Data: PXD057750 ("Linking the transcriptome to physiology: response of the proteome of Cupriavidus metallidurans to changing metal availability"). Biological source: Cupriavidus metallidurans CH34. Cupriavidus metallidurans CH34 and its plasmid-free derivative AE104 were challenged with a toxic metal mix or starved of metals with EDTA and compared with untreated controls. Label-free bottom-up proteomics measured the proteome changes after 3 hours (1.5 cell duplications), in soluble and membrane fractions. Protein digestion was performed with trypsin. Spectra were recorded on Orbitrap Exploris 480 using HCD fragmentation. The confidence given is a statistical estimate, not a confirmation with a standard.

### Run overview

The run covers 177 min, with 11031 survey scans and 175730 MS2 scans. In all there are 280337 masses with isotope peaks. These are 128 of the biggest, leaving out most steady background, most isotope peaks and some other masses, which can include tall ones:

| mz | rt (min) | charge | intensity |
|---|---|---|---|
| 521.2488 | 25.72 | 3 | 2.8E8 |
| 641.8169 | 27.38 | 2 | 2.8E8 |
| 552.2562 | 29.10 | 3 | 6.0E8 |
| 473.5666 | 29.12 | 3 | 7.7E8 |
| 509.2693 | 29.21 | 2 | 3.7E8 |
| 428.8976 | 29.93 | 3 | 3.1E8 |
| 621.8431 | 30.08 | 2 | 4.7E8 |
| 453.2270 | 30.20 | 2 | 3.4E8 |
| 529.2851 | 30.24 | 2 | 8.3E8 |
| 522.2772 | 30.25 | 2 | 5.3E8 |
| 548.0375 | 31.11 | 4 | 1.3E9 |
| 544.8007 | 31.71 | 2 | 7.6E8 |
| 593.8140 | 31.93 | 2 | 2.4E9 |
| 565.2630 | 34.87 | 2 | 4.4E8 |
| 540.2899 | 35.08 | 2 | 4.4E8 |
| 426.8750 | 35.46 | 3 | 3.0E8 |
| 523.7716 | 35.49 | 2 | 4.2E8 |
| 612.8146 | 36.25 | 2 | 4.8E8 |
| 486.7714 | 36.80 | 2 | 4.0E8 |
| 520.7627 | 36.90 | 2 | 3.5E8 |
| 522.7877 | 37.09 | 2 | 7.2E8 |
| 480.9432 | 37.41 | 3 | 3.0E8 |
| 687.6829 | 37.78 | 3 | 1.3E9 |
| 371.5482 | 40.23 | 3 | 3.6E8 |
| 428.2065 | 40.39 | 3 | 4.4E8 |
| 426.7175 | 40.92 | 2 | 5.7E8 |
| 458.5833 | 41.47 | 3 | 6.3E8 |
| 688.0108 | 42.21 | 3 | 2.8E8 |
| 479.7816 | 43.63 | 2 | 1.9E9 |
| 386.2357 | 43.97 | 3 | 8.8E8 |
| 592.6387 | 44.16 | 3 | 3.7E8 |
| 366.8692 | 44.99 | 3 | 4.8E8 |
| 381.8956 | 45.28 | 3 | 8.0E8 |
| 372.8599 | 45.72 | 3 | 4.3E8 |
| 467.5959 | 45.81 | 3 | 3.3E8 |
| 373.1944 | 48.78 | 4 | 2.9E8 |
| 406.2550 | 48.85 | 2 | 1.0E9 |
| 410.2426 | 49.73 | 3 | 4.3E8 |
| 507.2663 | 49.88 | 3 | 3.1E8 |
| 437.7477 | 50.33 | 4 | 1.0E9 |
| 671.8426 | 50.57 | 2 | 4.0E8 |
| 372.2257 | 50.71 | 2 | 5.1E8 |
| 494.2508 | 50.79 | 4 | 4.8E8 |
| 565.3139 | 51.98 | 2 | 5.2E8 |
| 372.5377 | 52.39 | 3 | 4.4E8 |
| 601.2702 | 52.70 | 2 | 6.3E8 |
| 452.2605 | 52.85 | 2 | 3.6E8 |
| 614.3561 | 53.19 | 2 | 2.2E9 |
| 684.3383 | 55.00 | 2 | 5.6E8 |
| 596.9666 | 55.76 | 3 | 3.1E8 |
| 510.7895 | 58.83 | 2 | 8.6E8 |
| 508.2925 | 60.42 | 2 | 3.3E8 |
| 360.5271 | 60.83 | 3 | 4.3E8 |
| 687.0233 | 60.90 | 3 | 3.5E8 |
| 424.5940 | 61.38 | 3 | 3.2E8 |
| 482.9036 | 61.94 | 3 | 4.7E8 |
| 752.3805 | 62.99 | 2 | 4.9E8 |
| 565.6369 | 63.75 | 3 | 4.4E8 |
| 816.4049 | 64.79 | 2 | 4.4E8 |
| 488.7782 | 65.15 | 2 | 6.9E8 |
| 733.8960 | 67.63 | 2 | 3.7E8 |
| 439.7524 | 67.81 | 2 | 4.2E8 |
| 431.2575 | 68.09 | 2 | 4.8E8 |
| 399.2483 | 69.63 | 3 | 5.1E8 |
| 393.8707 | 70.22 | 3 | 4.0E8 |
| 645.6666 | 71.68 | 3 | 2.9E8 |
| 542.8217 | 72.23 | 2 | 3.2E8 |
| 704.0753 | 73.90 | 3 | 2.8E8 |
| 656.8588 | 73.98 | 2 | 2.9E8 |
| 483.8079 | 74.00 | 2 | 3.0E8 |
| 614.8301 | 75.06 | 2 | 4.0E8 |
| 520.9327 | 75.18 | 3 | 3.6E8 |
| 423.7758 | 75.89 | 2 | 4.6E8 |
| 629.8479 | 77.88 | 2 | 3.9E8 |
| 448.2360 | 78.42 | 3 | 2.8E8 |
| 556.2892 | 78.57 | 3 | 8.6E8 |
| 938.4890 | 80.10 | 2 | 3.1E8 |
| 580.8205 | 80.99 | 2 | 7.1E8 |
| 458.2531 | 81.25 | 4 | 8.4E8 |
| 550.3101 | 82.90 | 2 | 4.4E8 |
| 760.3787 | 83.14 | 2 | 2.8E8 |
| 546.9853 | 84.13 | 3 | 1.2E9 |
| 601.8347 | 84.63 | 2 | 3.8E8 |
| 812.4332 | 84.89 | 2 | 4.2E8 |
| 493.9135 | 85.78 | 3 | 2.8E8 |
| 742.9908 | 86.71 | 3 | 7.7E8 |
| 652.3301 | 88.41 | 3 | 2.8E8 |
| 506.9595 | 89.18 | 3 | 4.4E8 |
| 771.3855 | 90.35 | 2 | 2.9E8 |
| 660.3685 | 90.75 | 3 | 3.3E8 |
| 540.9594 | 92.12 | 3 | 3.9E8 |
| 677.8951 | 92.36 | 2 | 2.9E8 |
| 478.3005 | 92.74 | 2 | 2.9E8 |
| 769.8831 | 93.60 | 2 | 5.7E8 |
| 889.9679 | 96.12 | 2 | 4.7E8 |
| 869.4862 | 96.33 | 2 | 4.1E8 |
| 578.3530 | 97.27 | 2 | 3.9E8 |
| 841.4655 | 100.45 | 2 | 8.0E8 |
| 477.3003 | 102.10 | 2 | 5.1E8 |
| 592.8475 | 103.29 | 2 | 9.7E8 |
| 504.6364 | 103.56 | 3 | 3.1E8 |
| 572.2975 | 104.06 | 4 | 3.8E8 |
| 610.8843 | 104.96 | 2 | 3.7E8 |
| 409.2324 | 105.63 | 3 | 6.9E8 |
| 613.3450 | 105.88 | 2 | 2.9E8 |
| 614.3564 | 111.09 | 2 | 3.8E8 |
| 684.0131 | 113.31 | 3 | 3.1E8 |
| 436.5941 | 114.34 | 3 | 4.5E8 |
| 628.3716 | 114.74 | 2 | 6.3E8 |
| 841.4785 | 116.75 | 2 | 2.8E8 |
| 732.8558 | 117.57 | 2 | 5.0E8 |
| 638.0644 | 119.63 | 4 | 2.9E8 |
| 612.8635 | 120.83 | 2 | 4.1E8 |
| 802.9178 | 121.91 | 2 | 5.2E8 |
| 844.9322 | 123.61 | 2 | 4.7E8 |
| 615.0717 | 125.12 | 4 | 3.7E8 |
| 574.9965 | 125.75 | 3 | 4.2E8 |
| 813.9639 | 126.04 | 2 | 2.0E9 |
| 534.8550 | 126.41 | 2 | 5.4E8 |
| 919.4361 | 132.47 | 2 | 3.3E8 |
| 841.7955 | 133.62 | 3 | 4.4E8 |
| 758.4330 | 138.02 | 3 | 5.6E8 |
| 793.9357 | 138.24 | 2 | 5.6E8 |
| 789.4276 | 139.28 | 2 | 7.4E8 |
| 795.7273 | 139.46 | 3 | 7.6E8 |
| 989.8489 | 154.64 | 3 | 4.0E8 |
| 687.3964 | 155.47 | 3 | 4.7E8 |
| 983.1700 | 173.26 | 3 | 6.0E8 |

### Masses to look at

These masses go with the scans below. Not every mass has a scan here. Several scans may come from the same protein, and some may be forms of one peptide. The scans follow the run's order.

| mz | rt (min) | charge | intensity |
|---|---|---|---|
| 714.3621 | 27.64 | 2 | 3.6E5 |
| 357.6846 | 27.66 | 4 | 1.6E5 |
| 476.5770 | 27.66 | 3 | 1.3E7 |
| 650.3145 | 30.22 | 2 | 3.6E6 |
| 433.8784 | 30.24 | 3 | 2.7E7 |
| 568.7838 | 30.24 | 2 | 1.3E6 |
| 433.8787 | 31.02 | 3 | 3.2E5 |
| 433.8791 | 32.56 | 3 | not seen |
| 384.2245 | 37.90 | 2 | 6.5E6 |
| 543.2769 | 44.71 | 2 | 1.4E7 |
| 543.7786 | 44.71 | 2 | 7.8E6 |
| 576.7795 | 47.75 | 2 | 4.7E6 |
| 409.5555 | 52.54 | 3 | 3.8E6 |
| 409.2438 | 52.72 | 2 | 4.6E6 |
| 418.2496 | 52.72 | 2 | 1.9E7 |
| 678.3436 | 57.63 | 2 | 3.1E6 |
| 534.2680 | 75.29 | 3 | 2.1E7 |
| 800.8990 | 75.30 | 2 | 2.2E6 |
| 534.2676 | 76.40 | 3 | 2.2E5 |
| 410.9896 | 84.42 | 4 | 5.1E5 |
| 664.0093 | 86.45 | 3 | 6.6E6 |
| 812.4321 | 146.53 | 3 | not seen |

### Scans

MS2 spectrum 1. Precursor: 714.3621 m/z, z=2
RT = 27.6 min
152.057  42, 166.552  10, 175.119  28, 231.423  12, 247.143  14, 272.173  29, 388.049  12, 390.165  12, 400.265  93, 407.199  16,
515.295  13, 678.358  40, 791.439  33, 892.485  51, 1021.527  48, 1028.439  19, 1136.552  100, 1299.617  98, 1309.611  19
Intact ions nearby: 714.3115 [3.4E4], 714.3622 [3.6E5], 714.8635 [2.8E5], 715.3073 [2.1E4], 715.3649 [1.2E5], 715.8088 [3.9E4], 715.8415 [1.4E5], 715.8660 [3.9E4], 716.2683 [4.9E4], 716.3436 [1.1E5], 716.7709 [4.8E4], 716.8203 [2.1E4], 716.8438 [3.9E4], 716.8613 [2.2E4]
Possible sequences:
1. KYDETLYDKPR: 99%
Protein: GTPase Obg (obg, Q1LIQ0)
Fragment matches: 1136.552 y9, 1299.617 y10, 400.265 y3, 892.485 y7, 1021.527 y8, 678.358 y5, 791.439 y6, 272.173 y2, 175.119 y1, 515.295 y4, 390.165 b3-17

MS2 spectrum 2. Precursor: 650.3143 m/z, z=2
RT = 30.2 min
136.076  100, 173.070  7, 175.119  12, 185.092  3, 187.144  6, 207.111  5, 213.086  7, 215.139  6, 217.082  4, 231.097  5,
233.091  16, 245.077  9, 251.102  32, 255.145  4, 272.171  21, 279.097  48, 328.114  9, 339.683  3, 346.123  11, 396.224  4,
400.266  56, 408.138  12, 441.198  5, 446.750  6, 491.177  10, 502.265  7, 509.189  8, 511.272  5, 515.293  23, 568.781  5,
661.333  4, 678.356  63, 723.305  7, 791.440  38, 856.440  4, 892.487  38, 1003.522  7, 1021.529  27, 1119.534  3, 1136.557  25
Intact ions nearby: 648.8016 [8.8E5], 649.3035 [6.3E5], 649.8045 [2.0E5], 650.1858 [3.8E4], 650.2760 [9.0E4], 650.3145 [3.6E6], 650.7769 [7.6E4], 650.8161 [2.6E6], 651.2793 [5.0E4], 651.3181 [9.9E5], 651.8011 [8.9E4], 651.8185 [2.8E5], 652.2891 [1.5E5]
Relative to scan 1, this peptide measures about 128.10 Da lighter. The peaks in common include scan 1's y2, y3, y4, y5, y6, y7, y8 and y9.
Possible sequences:
1. YDETLYDKPR: 99%
Protein: GTPase Obg (obg, Q1LIQ0)
Fragment matches: 136.076 Y immonium, 678.356 y5, 400.266 y3, 279.097 b2, 892.487 y7, 791.440 y6, 251.102 a2, 1021.529 y8, 1136.557 y9, 515.293 y4, 272.171 y2, 175.119 y1, 408.138 b3, 346.123 DET internal, 491.177 b4-18, 328.114 DET-18 internal, 245.077 DE internal, 509.189 b4, 502.265 y8-18^2, 1003.522 y8-18, 213.086 ET-18 internal, 187.144 TL-28 internal, 446.750 y7^2, 215.139 TL internal, 231.097 ET internal, 511.272 y8^2, 568.781 y9^2, 396.224 y6^2, 661.333 y5-17, 255.145 y2-17, 217.082 DE-28 internal, 339.683 y5^2, 1119.534 y9-17

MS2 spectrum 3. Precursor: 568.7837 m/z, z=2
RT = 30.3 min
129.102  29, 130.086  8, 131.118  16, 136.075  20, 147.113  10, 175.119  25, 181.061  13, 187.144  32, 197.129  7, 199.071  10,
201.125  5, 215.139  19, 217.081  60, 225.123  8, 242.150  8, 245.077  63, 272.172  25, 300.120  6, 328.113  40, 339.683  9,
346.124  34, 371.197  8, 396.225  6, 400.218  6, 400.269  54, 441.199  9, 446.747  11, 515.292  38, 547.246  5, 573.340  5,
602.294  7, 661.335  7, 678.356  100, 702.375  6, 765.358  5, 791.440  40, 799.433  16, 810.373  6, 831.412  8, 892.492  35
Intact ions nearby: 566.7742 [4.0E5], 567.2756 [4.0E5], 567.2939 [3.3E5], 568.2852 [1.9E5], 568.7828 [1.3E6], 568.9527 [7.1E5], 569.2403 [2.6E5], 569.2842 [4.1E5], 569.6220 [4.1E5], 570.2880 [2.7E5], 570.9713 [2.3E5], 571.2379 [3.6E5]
Relative to scan 2, this peptide measures about 163.06 Da lighter. The two peak together, so the shorter may have broken off the longer in the ion source. Recurring here: scan 2's y3, y4, y5, y5^2, y6, y6^2, y7 and y7^2. Moved by the same mass: that scan's b3 to 245.077 (b2 here), b4 to 346.124 (b3 here).
Possible sequences:
1. DETLYDKPR: 99%
Protein: GTPase Obg (obg, Q1LIQ0)
Fragment matches: 678.356 y5, 245.077 b2, 217.081 a2, 400.269 y3, 791.440 y6, 328.113 b3-18, 515.292 y4, 892.492 y7, 346.124 b3, 187.144 TL-28 internal, 272.172 y2, 175.119 y1, 136.075 Y immonium, 215.139 TL internal, 446.747 y7^2, 339.683 y5^2, 441.199 b4-18, 661.335 y5-17, 197.129 TL-18 internal, 396.225 y6^2

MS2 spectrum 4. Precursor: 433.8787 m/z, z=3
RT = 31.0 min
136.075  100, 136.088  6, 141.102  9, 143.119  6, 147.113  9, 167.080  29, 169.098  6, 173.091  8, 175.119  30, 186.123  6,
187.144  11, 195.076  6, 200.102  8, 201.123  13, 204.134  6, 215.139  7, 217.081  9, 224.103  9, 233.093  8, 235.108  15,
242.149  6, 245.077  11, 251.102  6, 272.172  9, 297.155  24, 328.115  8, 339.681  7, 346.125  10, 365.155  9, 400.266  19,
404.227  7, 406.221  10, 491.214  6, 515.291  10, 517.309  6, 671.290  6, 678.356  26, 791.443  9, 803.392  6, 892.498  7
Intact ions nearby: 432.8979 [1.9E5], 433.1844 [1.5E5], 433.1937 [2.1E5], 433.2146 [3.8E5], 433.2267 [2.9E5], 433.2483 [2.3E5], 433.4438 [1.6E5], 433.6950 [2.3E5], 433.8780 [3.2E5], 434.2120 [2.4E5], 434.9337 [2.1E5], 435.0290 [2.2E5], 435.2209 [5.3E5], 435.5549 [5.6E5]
Same neutral mass as scan 2, at another charge. Recurring here: that scan's y1, y2, y3, y4, y5, y5^2 and y6.
Possible sequences:
1. YDETLYDKPR: 99%
Protein: GTPase Obg (obg, Q1LIQ0)
Fragment matches: 136.075 Y immonium, 175.119 y1, 678.356 y5, 400.266 y3, 187.144 TL-28 internal, 245.077 DE internal, 515.291 y4, 346.125 DET internal, 217.081 DE-28 internal, 272.172 y2, 791.443 y6, 328.115 DET-18 internal, 339.681 y5^2, 215.139 TL internal, 251.102 a2

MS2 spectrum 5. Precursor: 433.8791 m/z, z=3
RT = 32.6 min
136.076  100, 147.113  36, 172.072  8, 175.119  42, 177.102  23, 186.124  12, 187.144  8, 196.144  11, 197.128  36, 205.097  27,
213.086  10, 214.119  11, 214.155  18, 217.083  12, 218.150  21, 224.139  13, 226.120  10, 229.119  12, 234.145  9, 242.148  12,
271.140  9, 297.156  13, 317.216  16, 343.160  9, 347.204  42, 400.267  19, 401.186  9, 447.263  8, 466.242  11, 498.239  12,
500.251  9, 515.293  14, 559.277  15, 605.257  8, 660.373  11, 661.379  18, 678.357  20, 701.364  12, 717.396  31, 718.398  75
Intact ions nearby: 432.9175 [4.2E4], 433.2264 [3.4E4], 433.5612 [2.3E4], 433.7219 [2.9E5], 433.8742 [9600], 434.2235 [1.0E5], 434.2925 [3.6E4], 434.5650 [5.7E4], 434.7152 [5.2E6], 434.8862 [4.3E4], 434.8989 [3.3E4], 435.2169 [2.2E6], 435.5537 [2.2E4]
Same precursor as scan 4, but 2 min later. The peaks in common include that scan's y1, y3, y4 and y5.
Possible sequences:
1. YDETLYDKPR: 90%
Protein: GTPase Obg (obg, Q1LIQ0)
Fragment matches: 136.076 Y immonium, 175.119 y1, 678.357 y5, 400.267 y3, 515.293 y4

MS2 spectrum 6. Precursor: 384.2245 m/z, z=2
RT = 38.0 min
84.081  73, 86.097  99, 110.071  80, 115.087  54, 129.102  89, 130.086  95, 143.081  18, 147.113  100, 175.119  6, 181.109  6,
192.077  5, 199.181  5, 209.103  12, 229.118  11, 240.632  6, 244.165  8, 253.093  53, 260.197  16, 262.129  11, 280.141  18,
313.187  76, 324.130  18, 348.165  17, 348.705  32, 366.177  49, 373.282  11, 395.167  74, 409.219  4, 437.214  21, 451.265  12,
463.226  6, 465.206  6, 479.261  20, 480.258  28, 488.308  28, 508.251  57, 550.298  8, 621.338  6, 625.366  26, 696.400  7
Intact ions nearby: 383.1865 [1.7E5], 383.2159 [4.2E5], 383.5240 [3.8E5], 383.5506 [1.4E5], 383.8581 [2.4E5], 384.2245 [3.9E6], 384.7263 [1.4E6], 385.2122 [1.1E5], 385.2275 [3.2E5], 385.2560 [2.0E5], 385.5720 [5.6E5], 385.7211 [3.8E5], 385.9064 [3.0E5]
Possible sequences:
1. DHLAALK: 95%
Protein: GTPase Obg (obg, Q1LIQ0)
Fragment matches: 147.113 y1, 86.097 L/I immonium, 130.086 y1-17, 129.102 y1-18, 110.071 H immonium, 84.081 K-17 immonium, 508.251 b5, 115.087 AA-28 internal, 253.093 b2, 366.177 b3, 480.258 a5, 437.214 b4, 143.081 AA internal, 348.165 b3-18, 260.197 y2, 621.338 b6, 409.219 a4

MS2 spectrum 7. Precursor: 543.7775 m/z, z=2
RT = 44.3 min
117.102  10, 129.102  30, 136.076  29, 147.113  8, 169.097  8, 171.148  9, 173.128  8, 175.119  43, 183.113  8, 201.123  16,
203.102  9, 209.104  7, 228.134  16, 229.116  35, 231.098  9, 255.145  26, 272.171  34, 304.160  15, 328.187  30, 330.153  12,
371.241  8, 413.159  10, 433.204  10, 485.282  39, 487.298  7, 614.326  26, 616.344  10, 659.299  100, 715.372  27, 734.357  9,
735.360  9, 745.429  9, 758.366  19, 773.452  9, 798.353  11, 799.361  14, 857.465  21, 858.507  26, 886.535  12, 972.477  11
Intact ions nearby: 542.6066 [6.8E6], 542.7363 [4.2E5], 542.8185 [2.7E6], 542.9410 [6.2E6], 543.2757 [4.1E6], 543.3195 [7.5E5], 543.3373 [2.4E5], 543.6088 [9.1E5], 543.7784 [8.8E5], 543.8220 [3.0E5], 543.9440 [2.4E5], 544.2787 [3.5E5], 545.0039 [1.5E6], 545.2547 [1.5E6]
Possible sequences:
1. LDVVPEEER as its M+1 isotope: 99%
Protein: GTPase Obg (obg, Q1LIQ0)
Fragment matches: 659.299 y5, 175.119 y1, 229.116 b2, 328.187 b3, 758.366 y6, 201.123 a2, 304.160 y2, 330.153 y5^2, 433.204 y3

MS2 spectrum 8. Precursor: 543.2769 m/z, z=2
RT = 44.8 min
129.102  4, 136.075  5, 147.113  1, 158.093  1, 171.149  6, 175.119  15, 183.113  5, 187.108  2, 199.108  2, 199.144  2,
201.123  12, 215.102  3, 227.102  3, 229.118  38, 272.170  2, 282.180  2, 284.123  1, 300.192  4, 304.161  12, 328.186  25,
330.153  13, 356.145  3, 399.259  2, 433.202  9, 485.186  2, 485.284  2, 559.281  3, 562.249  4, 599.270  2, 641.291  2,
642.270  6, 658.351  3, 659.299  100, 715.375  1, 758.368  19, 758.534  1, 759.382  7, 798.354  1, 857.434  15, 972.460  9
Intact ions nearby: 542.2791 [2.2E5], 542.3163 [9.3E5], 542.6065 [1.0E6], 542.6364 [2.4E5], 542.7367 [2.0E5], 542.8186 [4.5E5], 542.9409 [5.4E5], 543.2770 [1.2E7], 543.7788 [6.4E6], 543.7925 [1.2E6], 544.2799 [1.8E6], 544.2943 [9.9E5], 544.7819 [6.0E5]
Possible sequences:
1. LDVVPEEER: 99%
Protein: GTPase Obg (obg, Q1LIQ0)
Fragment matches: 659.299 y5, 229.118 b2, 328.186 b3, 758.368 y6, 175.119 y1, 857.434 y7, 330.153 y5^2, 304.161 y2, 201.123 a2, 972.460 y8, 433.202 y3, 171.149 VV-28 internal, 642.270 y5-17, 300.192 a3, 562.249 y4, 356.145 PEE internal, 227.102 PE internal, 215.102 DV internal, 199.108 PE-28 internal, 485.186 PEEE internal, 187.108 DV-28 internal, 199.144 VV internal, 641.291 y5-18, 158.093 y1-17

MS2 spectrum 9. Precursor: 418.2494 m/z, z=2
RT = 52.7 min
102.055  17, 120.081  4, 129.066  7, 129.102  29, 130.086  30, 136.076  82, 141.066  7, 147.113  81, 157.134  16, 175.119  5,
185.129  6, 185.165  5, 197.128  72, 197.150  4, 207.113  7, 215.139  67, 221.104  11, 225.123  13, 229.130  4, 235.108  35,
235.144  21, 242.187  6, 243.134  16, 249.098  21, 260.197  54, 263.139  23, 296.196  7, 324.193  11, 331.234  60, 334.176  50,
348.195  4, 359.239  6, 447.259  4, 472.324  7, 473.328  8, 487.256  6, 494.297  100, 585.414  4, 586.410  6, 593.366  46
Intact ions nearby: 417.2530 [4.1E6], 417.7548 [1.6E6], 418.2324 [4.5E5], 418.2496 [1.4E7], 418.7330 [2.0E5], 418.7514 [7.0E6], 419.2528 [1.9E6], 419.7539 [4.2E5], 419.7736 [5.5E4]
Possible sequences:
1. ELVYAIK: 95%
Protein: GTPase Obg (obg, Q1LIQ0)
Fragment matches: 494.297 y4, 136.076 Y immonium, 147.113 y1, 215.139 a2, 331.234 y3, 260.197 y2, 334.176 VYA internal, 593.366 y5, 235.108 YA internal, 130.086 y1-17, 129.102 y1-18, 263.139 VY internal, 235.144 VY-28 internal, 102.055 a1, 243.134 b2, 157.134 AI-28 internal, 225.123 b2-18, 324.193 b3-18, 207.113 YA-28 internal, 242.187 y2-18, 185.129 AI internal, 487.256 b4-18, 348.195 YAI internal, 447.259 LVYA internal

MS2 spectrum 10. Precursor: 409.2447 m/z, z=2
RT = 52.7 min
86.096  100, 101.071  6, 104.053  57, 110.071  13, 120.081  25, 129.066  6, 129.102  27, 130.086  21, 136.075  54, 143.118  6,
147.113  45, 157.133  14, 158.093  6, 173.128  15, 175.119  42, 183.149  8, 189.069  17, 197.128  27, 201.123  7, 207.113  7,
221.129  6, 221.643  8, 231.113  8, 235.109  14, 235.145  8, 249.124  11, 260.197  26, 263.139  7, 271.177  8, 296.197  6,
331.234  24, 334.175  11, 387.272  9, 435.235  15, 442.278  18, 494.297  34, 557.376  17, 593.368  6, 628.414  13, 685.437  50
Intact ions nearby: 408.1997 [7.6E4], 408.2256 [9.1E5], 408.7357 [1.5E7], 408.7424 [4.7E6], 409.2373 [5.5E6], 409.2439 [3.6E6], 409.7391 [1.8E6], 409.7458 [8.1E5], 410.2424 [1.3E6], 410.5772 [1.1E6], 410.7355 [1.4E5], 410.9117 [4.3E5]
Relative to scan 9, the neutral mass is about 18.01 Da lighter. Shared peaks include that scan's y1, y2, y3, y4 and y5.
Possible sequences:
1. (pyro)-ELVYAIK: 70%
Protein: GTPase Obg (obg, Q1LIQ0), if the peptide is right
Fragment matches: 86.096 L/I immonium, 136.075 Y immonium, 147.113 y1, 494.297 y4, 197.128 a2, 129.102 y1-18, 260.197 y2, 331.234 y3, 130.086 y1-17, 235.109 YA internal, 334.175 VYA internal, 235.145 VY-28 internal, 207.113 b2-18, 263.139 VY internal, 593.368 y5, 296.197 a3

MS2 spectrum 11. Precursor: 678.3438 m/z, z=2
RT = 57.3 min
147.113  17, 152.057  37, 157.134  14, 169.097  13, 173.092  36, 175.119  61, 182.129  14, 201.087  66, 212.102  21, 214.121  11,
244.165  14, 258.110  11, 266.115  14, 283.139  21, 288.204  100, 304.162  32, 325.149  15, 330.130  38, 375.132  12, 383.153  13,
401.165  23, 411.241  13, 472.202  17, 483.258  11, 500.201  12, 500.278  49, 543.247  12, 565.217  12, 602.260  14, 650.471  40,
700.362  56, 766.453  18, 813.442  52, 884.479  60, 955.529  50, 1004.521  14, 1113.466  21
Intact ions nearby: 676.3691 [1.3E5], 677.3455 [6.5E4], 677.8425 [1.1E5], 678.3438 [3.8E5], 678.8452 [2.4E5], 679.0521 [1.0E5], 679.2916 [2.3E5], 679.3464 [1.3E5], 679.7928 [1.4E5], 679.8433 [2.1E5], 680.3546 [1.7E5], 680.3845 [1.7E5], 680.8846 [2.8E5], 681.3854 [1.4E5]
Possible sequences:
1. AEEAAALAEPDIR: 99%
Protein: GTPase Obg (obg, Q1LIQ0)
Fragment matches: 288.204 y2, 201.087 b2, 175.119 y1, 884.479 y8, 700.362 y6, 813.442 y7, 955.529 y9, 500.278 y4, 330.130 b3, 173.092 a2, 401.165 b4, 472.202 b5, 383.153 b4-18, 543.247 b6, 483.258 y4-17

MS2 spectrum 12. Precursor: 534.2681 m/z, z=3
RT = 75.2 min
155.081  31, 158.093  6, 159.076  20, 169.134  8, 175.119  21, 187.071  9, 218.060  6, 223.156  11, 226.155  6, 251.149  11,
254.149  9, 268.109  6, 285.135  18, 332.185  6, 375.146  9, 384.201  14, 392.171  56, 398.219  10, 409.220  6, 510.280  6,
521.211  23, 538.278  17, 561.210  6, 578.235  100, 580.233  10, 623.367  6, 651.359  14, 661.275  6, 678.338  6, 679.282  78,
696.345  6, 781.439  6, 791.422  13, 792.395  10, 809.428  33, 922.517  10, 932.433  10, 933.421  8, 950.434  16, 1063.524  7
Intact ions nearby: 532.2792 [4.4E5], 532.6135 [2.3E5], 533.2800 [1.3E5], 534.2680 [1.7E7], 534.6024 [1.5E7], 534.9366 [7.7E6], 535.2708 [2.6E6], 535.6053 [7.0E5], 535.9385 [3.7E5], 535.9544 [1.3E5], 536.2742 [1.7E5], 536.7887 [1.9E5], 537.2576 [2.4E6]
Possible sequences:
1. GPVFHISALTGEGC(cam)R: 99%
Protein: GTPase Obg (obg, Q1LIQ0)
Fragment matches: 578.235 y5, 679.282 y6, 392.171 y3, 809.428 b8, 155.081 b2, 521.211 y4, 175.119 y1, 159.076 SA internal, 285.135 FH internal, 538.278 b5, 950.434 y9, 384.201 VFH internal, 651.359 b6, 791.422 b8-18, 251.149 HI internal, 223.156 HI-28 internal, 398.219 FHI internal, 922.517 b9, 932.433 y9-18, 254.149 b3, 187.071 GE internal, 375.146 y3-17, 933.421 y9-17, 1063.524 y10, 561.210 y5-17, 661.275 y6-18, 409.220 HISA internal, 510.280 a5, 218.060 GC(cam) internal, 623.367 a6, 226.155 a3, 781.439 a8, 158.093 y1-17

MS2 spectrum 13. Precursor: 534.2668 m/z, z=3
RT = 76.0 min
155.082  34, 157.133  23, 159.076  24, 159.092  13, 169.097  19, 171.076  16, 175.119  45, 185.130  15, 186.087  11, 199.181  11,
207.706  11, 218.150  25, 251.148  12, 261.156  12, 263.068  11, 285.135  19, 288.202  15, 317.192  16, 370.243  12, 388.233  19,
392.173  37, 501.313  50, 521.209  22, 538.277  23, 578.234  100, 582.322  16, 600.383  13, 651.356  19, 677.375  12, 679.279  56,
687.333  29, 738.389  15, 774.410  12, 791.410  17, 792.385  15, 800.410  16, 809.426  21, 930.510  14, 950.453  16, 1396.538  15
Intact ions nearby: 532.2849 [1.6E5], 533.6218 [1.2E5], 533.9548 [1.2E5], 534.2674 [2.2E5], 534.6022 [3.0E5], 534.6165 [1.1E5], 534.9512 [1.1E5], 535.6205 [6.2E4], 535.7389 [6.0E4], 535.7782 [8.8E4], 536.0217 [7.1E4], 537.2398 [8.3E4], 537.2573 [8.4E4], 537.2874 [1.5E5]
The same precursor as scan 12. Recurring here: that scan's b6, b8, y1, y3, y4, y5, y6 and y9.
Possible sequences:
1. GPVFHISALTGEGC(cam)R: 99%
Protein: GTPase Obg (obg, Q1LIQ0)
Fragment matches: 578.234 y5, 679.279 y6, 175.119 y1, 392.173 y3, 155.082 b2, 159.076 SA internal, 538.277 b5, 157.133 AL-28 internal, 521.209 y4, 809.426 b8, 285.135 FH internal, 651.356 b6, 791.410 b8-18, 950.453 y9, 185.130 AL internal, 738.389 b7, 251.148 HI internal

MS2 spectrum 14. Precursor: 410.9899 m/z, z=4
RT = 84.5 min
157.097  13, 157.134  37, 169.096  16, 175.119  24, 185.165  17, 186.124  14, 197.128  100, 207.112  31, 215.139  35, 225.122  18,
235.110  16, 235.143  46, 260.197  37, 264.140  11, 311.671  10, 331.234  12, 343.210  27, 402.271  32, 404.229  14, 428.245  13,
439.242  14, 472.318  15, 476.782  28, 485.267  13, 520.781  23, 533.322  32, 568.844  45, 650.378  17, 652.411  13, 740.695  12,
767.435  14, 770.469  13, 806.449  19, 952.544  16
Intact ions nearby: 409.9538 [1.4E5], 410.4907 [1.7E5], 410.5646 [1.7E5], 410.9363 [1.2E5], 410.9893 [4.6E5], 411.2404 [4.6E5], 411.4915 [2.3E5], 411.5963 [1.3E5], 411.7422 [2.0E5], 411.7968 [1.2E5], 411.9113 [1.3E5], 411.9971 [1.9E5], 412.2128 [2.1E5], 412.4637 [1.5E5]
Relative to scan 9, this peptide measures about 805.45 Da heavier. Shared peaks include scan 9's y2 and y3. Moved by the same mass: scan 9's y1 to 952.544 (y8 here).
Possible sequences:
1. ELVYAIK(cam)DHLAALK: 70%
Protein: GTPase Obg (obg, Q1LIQ0), if the peptide is right
Fragment matches: 568.844 y10^2, 260.197 y2, 215.139 a2, 533.322 y9^2, 402.271 y4, 476.782 y8^2, 225.122 b2-18, 650.378 y11^2, 952.544 y8, 767.435 y7, 652.411 y6, 331.234 y3

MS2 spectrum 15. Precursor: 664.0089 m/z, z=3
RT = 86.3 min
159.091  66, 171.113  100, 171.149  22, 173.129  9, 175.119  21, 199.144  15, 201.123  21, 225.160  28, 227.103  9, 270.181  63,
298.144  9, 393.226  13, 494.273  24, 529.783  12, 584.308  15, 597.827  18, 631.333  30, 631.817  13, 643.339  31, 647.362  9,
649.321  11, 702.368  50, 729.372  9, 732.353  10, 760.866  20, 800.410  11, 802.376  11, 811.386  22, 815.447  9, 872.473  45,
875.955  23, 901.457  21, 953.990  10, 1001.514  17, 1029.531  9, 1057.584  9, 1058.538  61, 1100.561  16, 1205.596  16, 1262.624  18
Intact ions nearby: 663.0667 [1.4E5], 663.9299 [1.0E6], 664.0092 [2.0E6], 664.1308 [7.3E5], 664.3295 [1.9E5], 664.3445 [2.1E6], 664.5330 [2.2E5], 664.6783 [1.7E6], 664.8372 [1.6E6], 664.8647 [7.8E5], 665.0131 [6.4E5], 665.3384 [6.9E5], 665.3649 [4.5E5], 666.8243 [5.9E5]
Possible sequences:
1. VAVVTGGGSGFGEGIAHTFAR: 99%
Protein: Alcohol dehydrogenase (tsaC, Q1LQL5)
Fragment matches: 171.113 b2, 270.181 b3, 1058.538 y10, 702.368 y6, 872.473 y8, 631.333 y5, 494.273 y4, 171.149 VV-28 internal, 811.386 y17^2, 201.123 VT internal, 175.119 y1, 901.457 y19-18^2, 760.866 y16^2, 1262.624 y12, 1001.514 y9, 1205.596 y11, 199.144 VV internal, 631.817 y12^2, 393.226 y3, 802.376 y17-18^2, 732.353 y15^2, 815.447 y7, 173.129 VT-28 internal

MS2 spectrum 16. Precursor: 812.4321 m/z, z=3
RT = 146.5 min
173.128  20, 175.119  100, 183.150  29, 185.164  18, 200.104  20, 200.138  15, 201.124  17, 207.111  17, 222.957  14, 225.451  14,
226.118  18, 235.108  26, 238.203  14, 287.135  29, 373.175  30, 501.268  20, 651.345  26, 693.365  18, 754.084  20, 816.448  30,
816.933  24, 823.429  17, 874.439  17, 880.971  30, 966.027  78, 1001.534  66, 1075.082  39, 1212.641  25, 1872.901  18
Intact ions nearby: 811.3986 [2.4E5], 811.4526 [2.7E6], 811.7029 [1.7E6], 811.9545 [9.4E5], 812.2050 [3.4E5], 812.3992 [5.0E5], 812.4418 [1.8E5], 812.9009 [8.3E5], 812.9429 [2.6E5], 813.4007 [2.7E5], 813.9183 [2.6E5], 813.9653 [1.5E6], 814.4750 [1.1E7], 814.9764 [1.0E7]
Possible sequences: unknown

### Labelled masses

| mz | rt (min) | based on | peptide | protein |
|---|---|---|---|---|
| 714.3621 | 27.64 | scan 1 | KYDETLYDKPR | obg |
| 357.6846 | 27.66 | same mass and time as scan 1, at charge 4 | KYDETLYDKPR | obg |
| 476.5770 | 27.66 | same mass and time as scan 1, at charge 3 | KYDETLYDKPR | obg |
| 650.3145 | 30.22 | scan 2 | YDETLYDKPR | obg |
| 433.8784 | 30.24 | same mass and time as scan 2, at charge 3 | YDETLYDKPR | obg |
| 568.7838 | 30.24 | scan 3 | DETLYDKPR | obg |
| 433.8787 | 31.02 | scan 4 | YDETLYDKPR | obg |
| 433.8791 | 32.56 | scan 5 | YDETLYDKPR | obg |
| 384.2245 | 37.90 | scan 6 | DHLAALK | obg |
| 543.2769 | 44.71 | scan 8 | LDVVPEEER | obg |
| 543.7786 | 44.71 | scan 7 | LDVVPEEER as its M+1 isotope | obg |
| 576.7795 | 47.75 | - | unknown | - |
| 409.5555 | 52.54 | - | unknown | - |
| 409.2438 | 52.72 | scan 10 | (pyro)-ELVYAIK (uncertain) | obg, if the peptide is right |
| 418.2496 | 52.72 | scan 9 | ELVYAIK | obg |
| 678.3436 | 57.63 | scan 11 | AEEAAALAEPDIR | obg |
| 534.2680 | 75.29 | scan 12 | GPVFHISALTGEGC(cam)R | obg |
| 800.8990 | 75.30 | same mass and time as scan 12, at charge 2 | GPVFHISALTGEGC(cam)R | obg |
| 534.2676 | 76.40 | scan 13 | GPVFHISALTGEGC(cam)R | obg |
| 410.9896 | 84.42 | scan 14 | ELVYAIK(cam)DHLAALK (uncertain) | obg, if the peptide is right |
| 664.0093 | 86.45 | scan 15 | VAVVTGGGSGFGEGIAHTFAR | tsaC |
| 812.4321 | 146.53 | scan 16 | unknown | - |

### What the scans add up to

- Scans 1, 2, 3, 4, 5, 6, 7, 8, 9, 11, 12 and 13: 8 peptides of GTPase Obg (obg, Q1LIQ0). These scans cover residues 269-279, 286-294 and 309-350 of its 365 residues. Scans 10 and 14 may belong here too.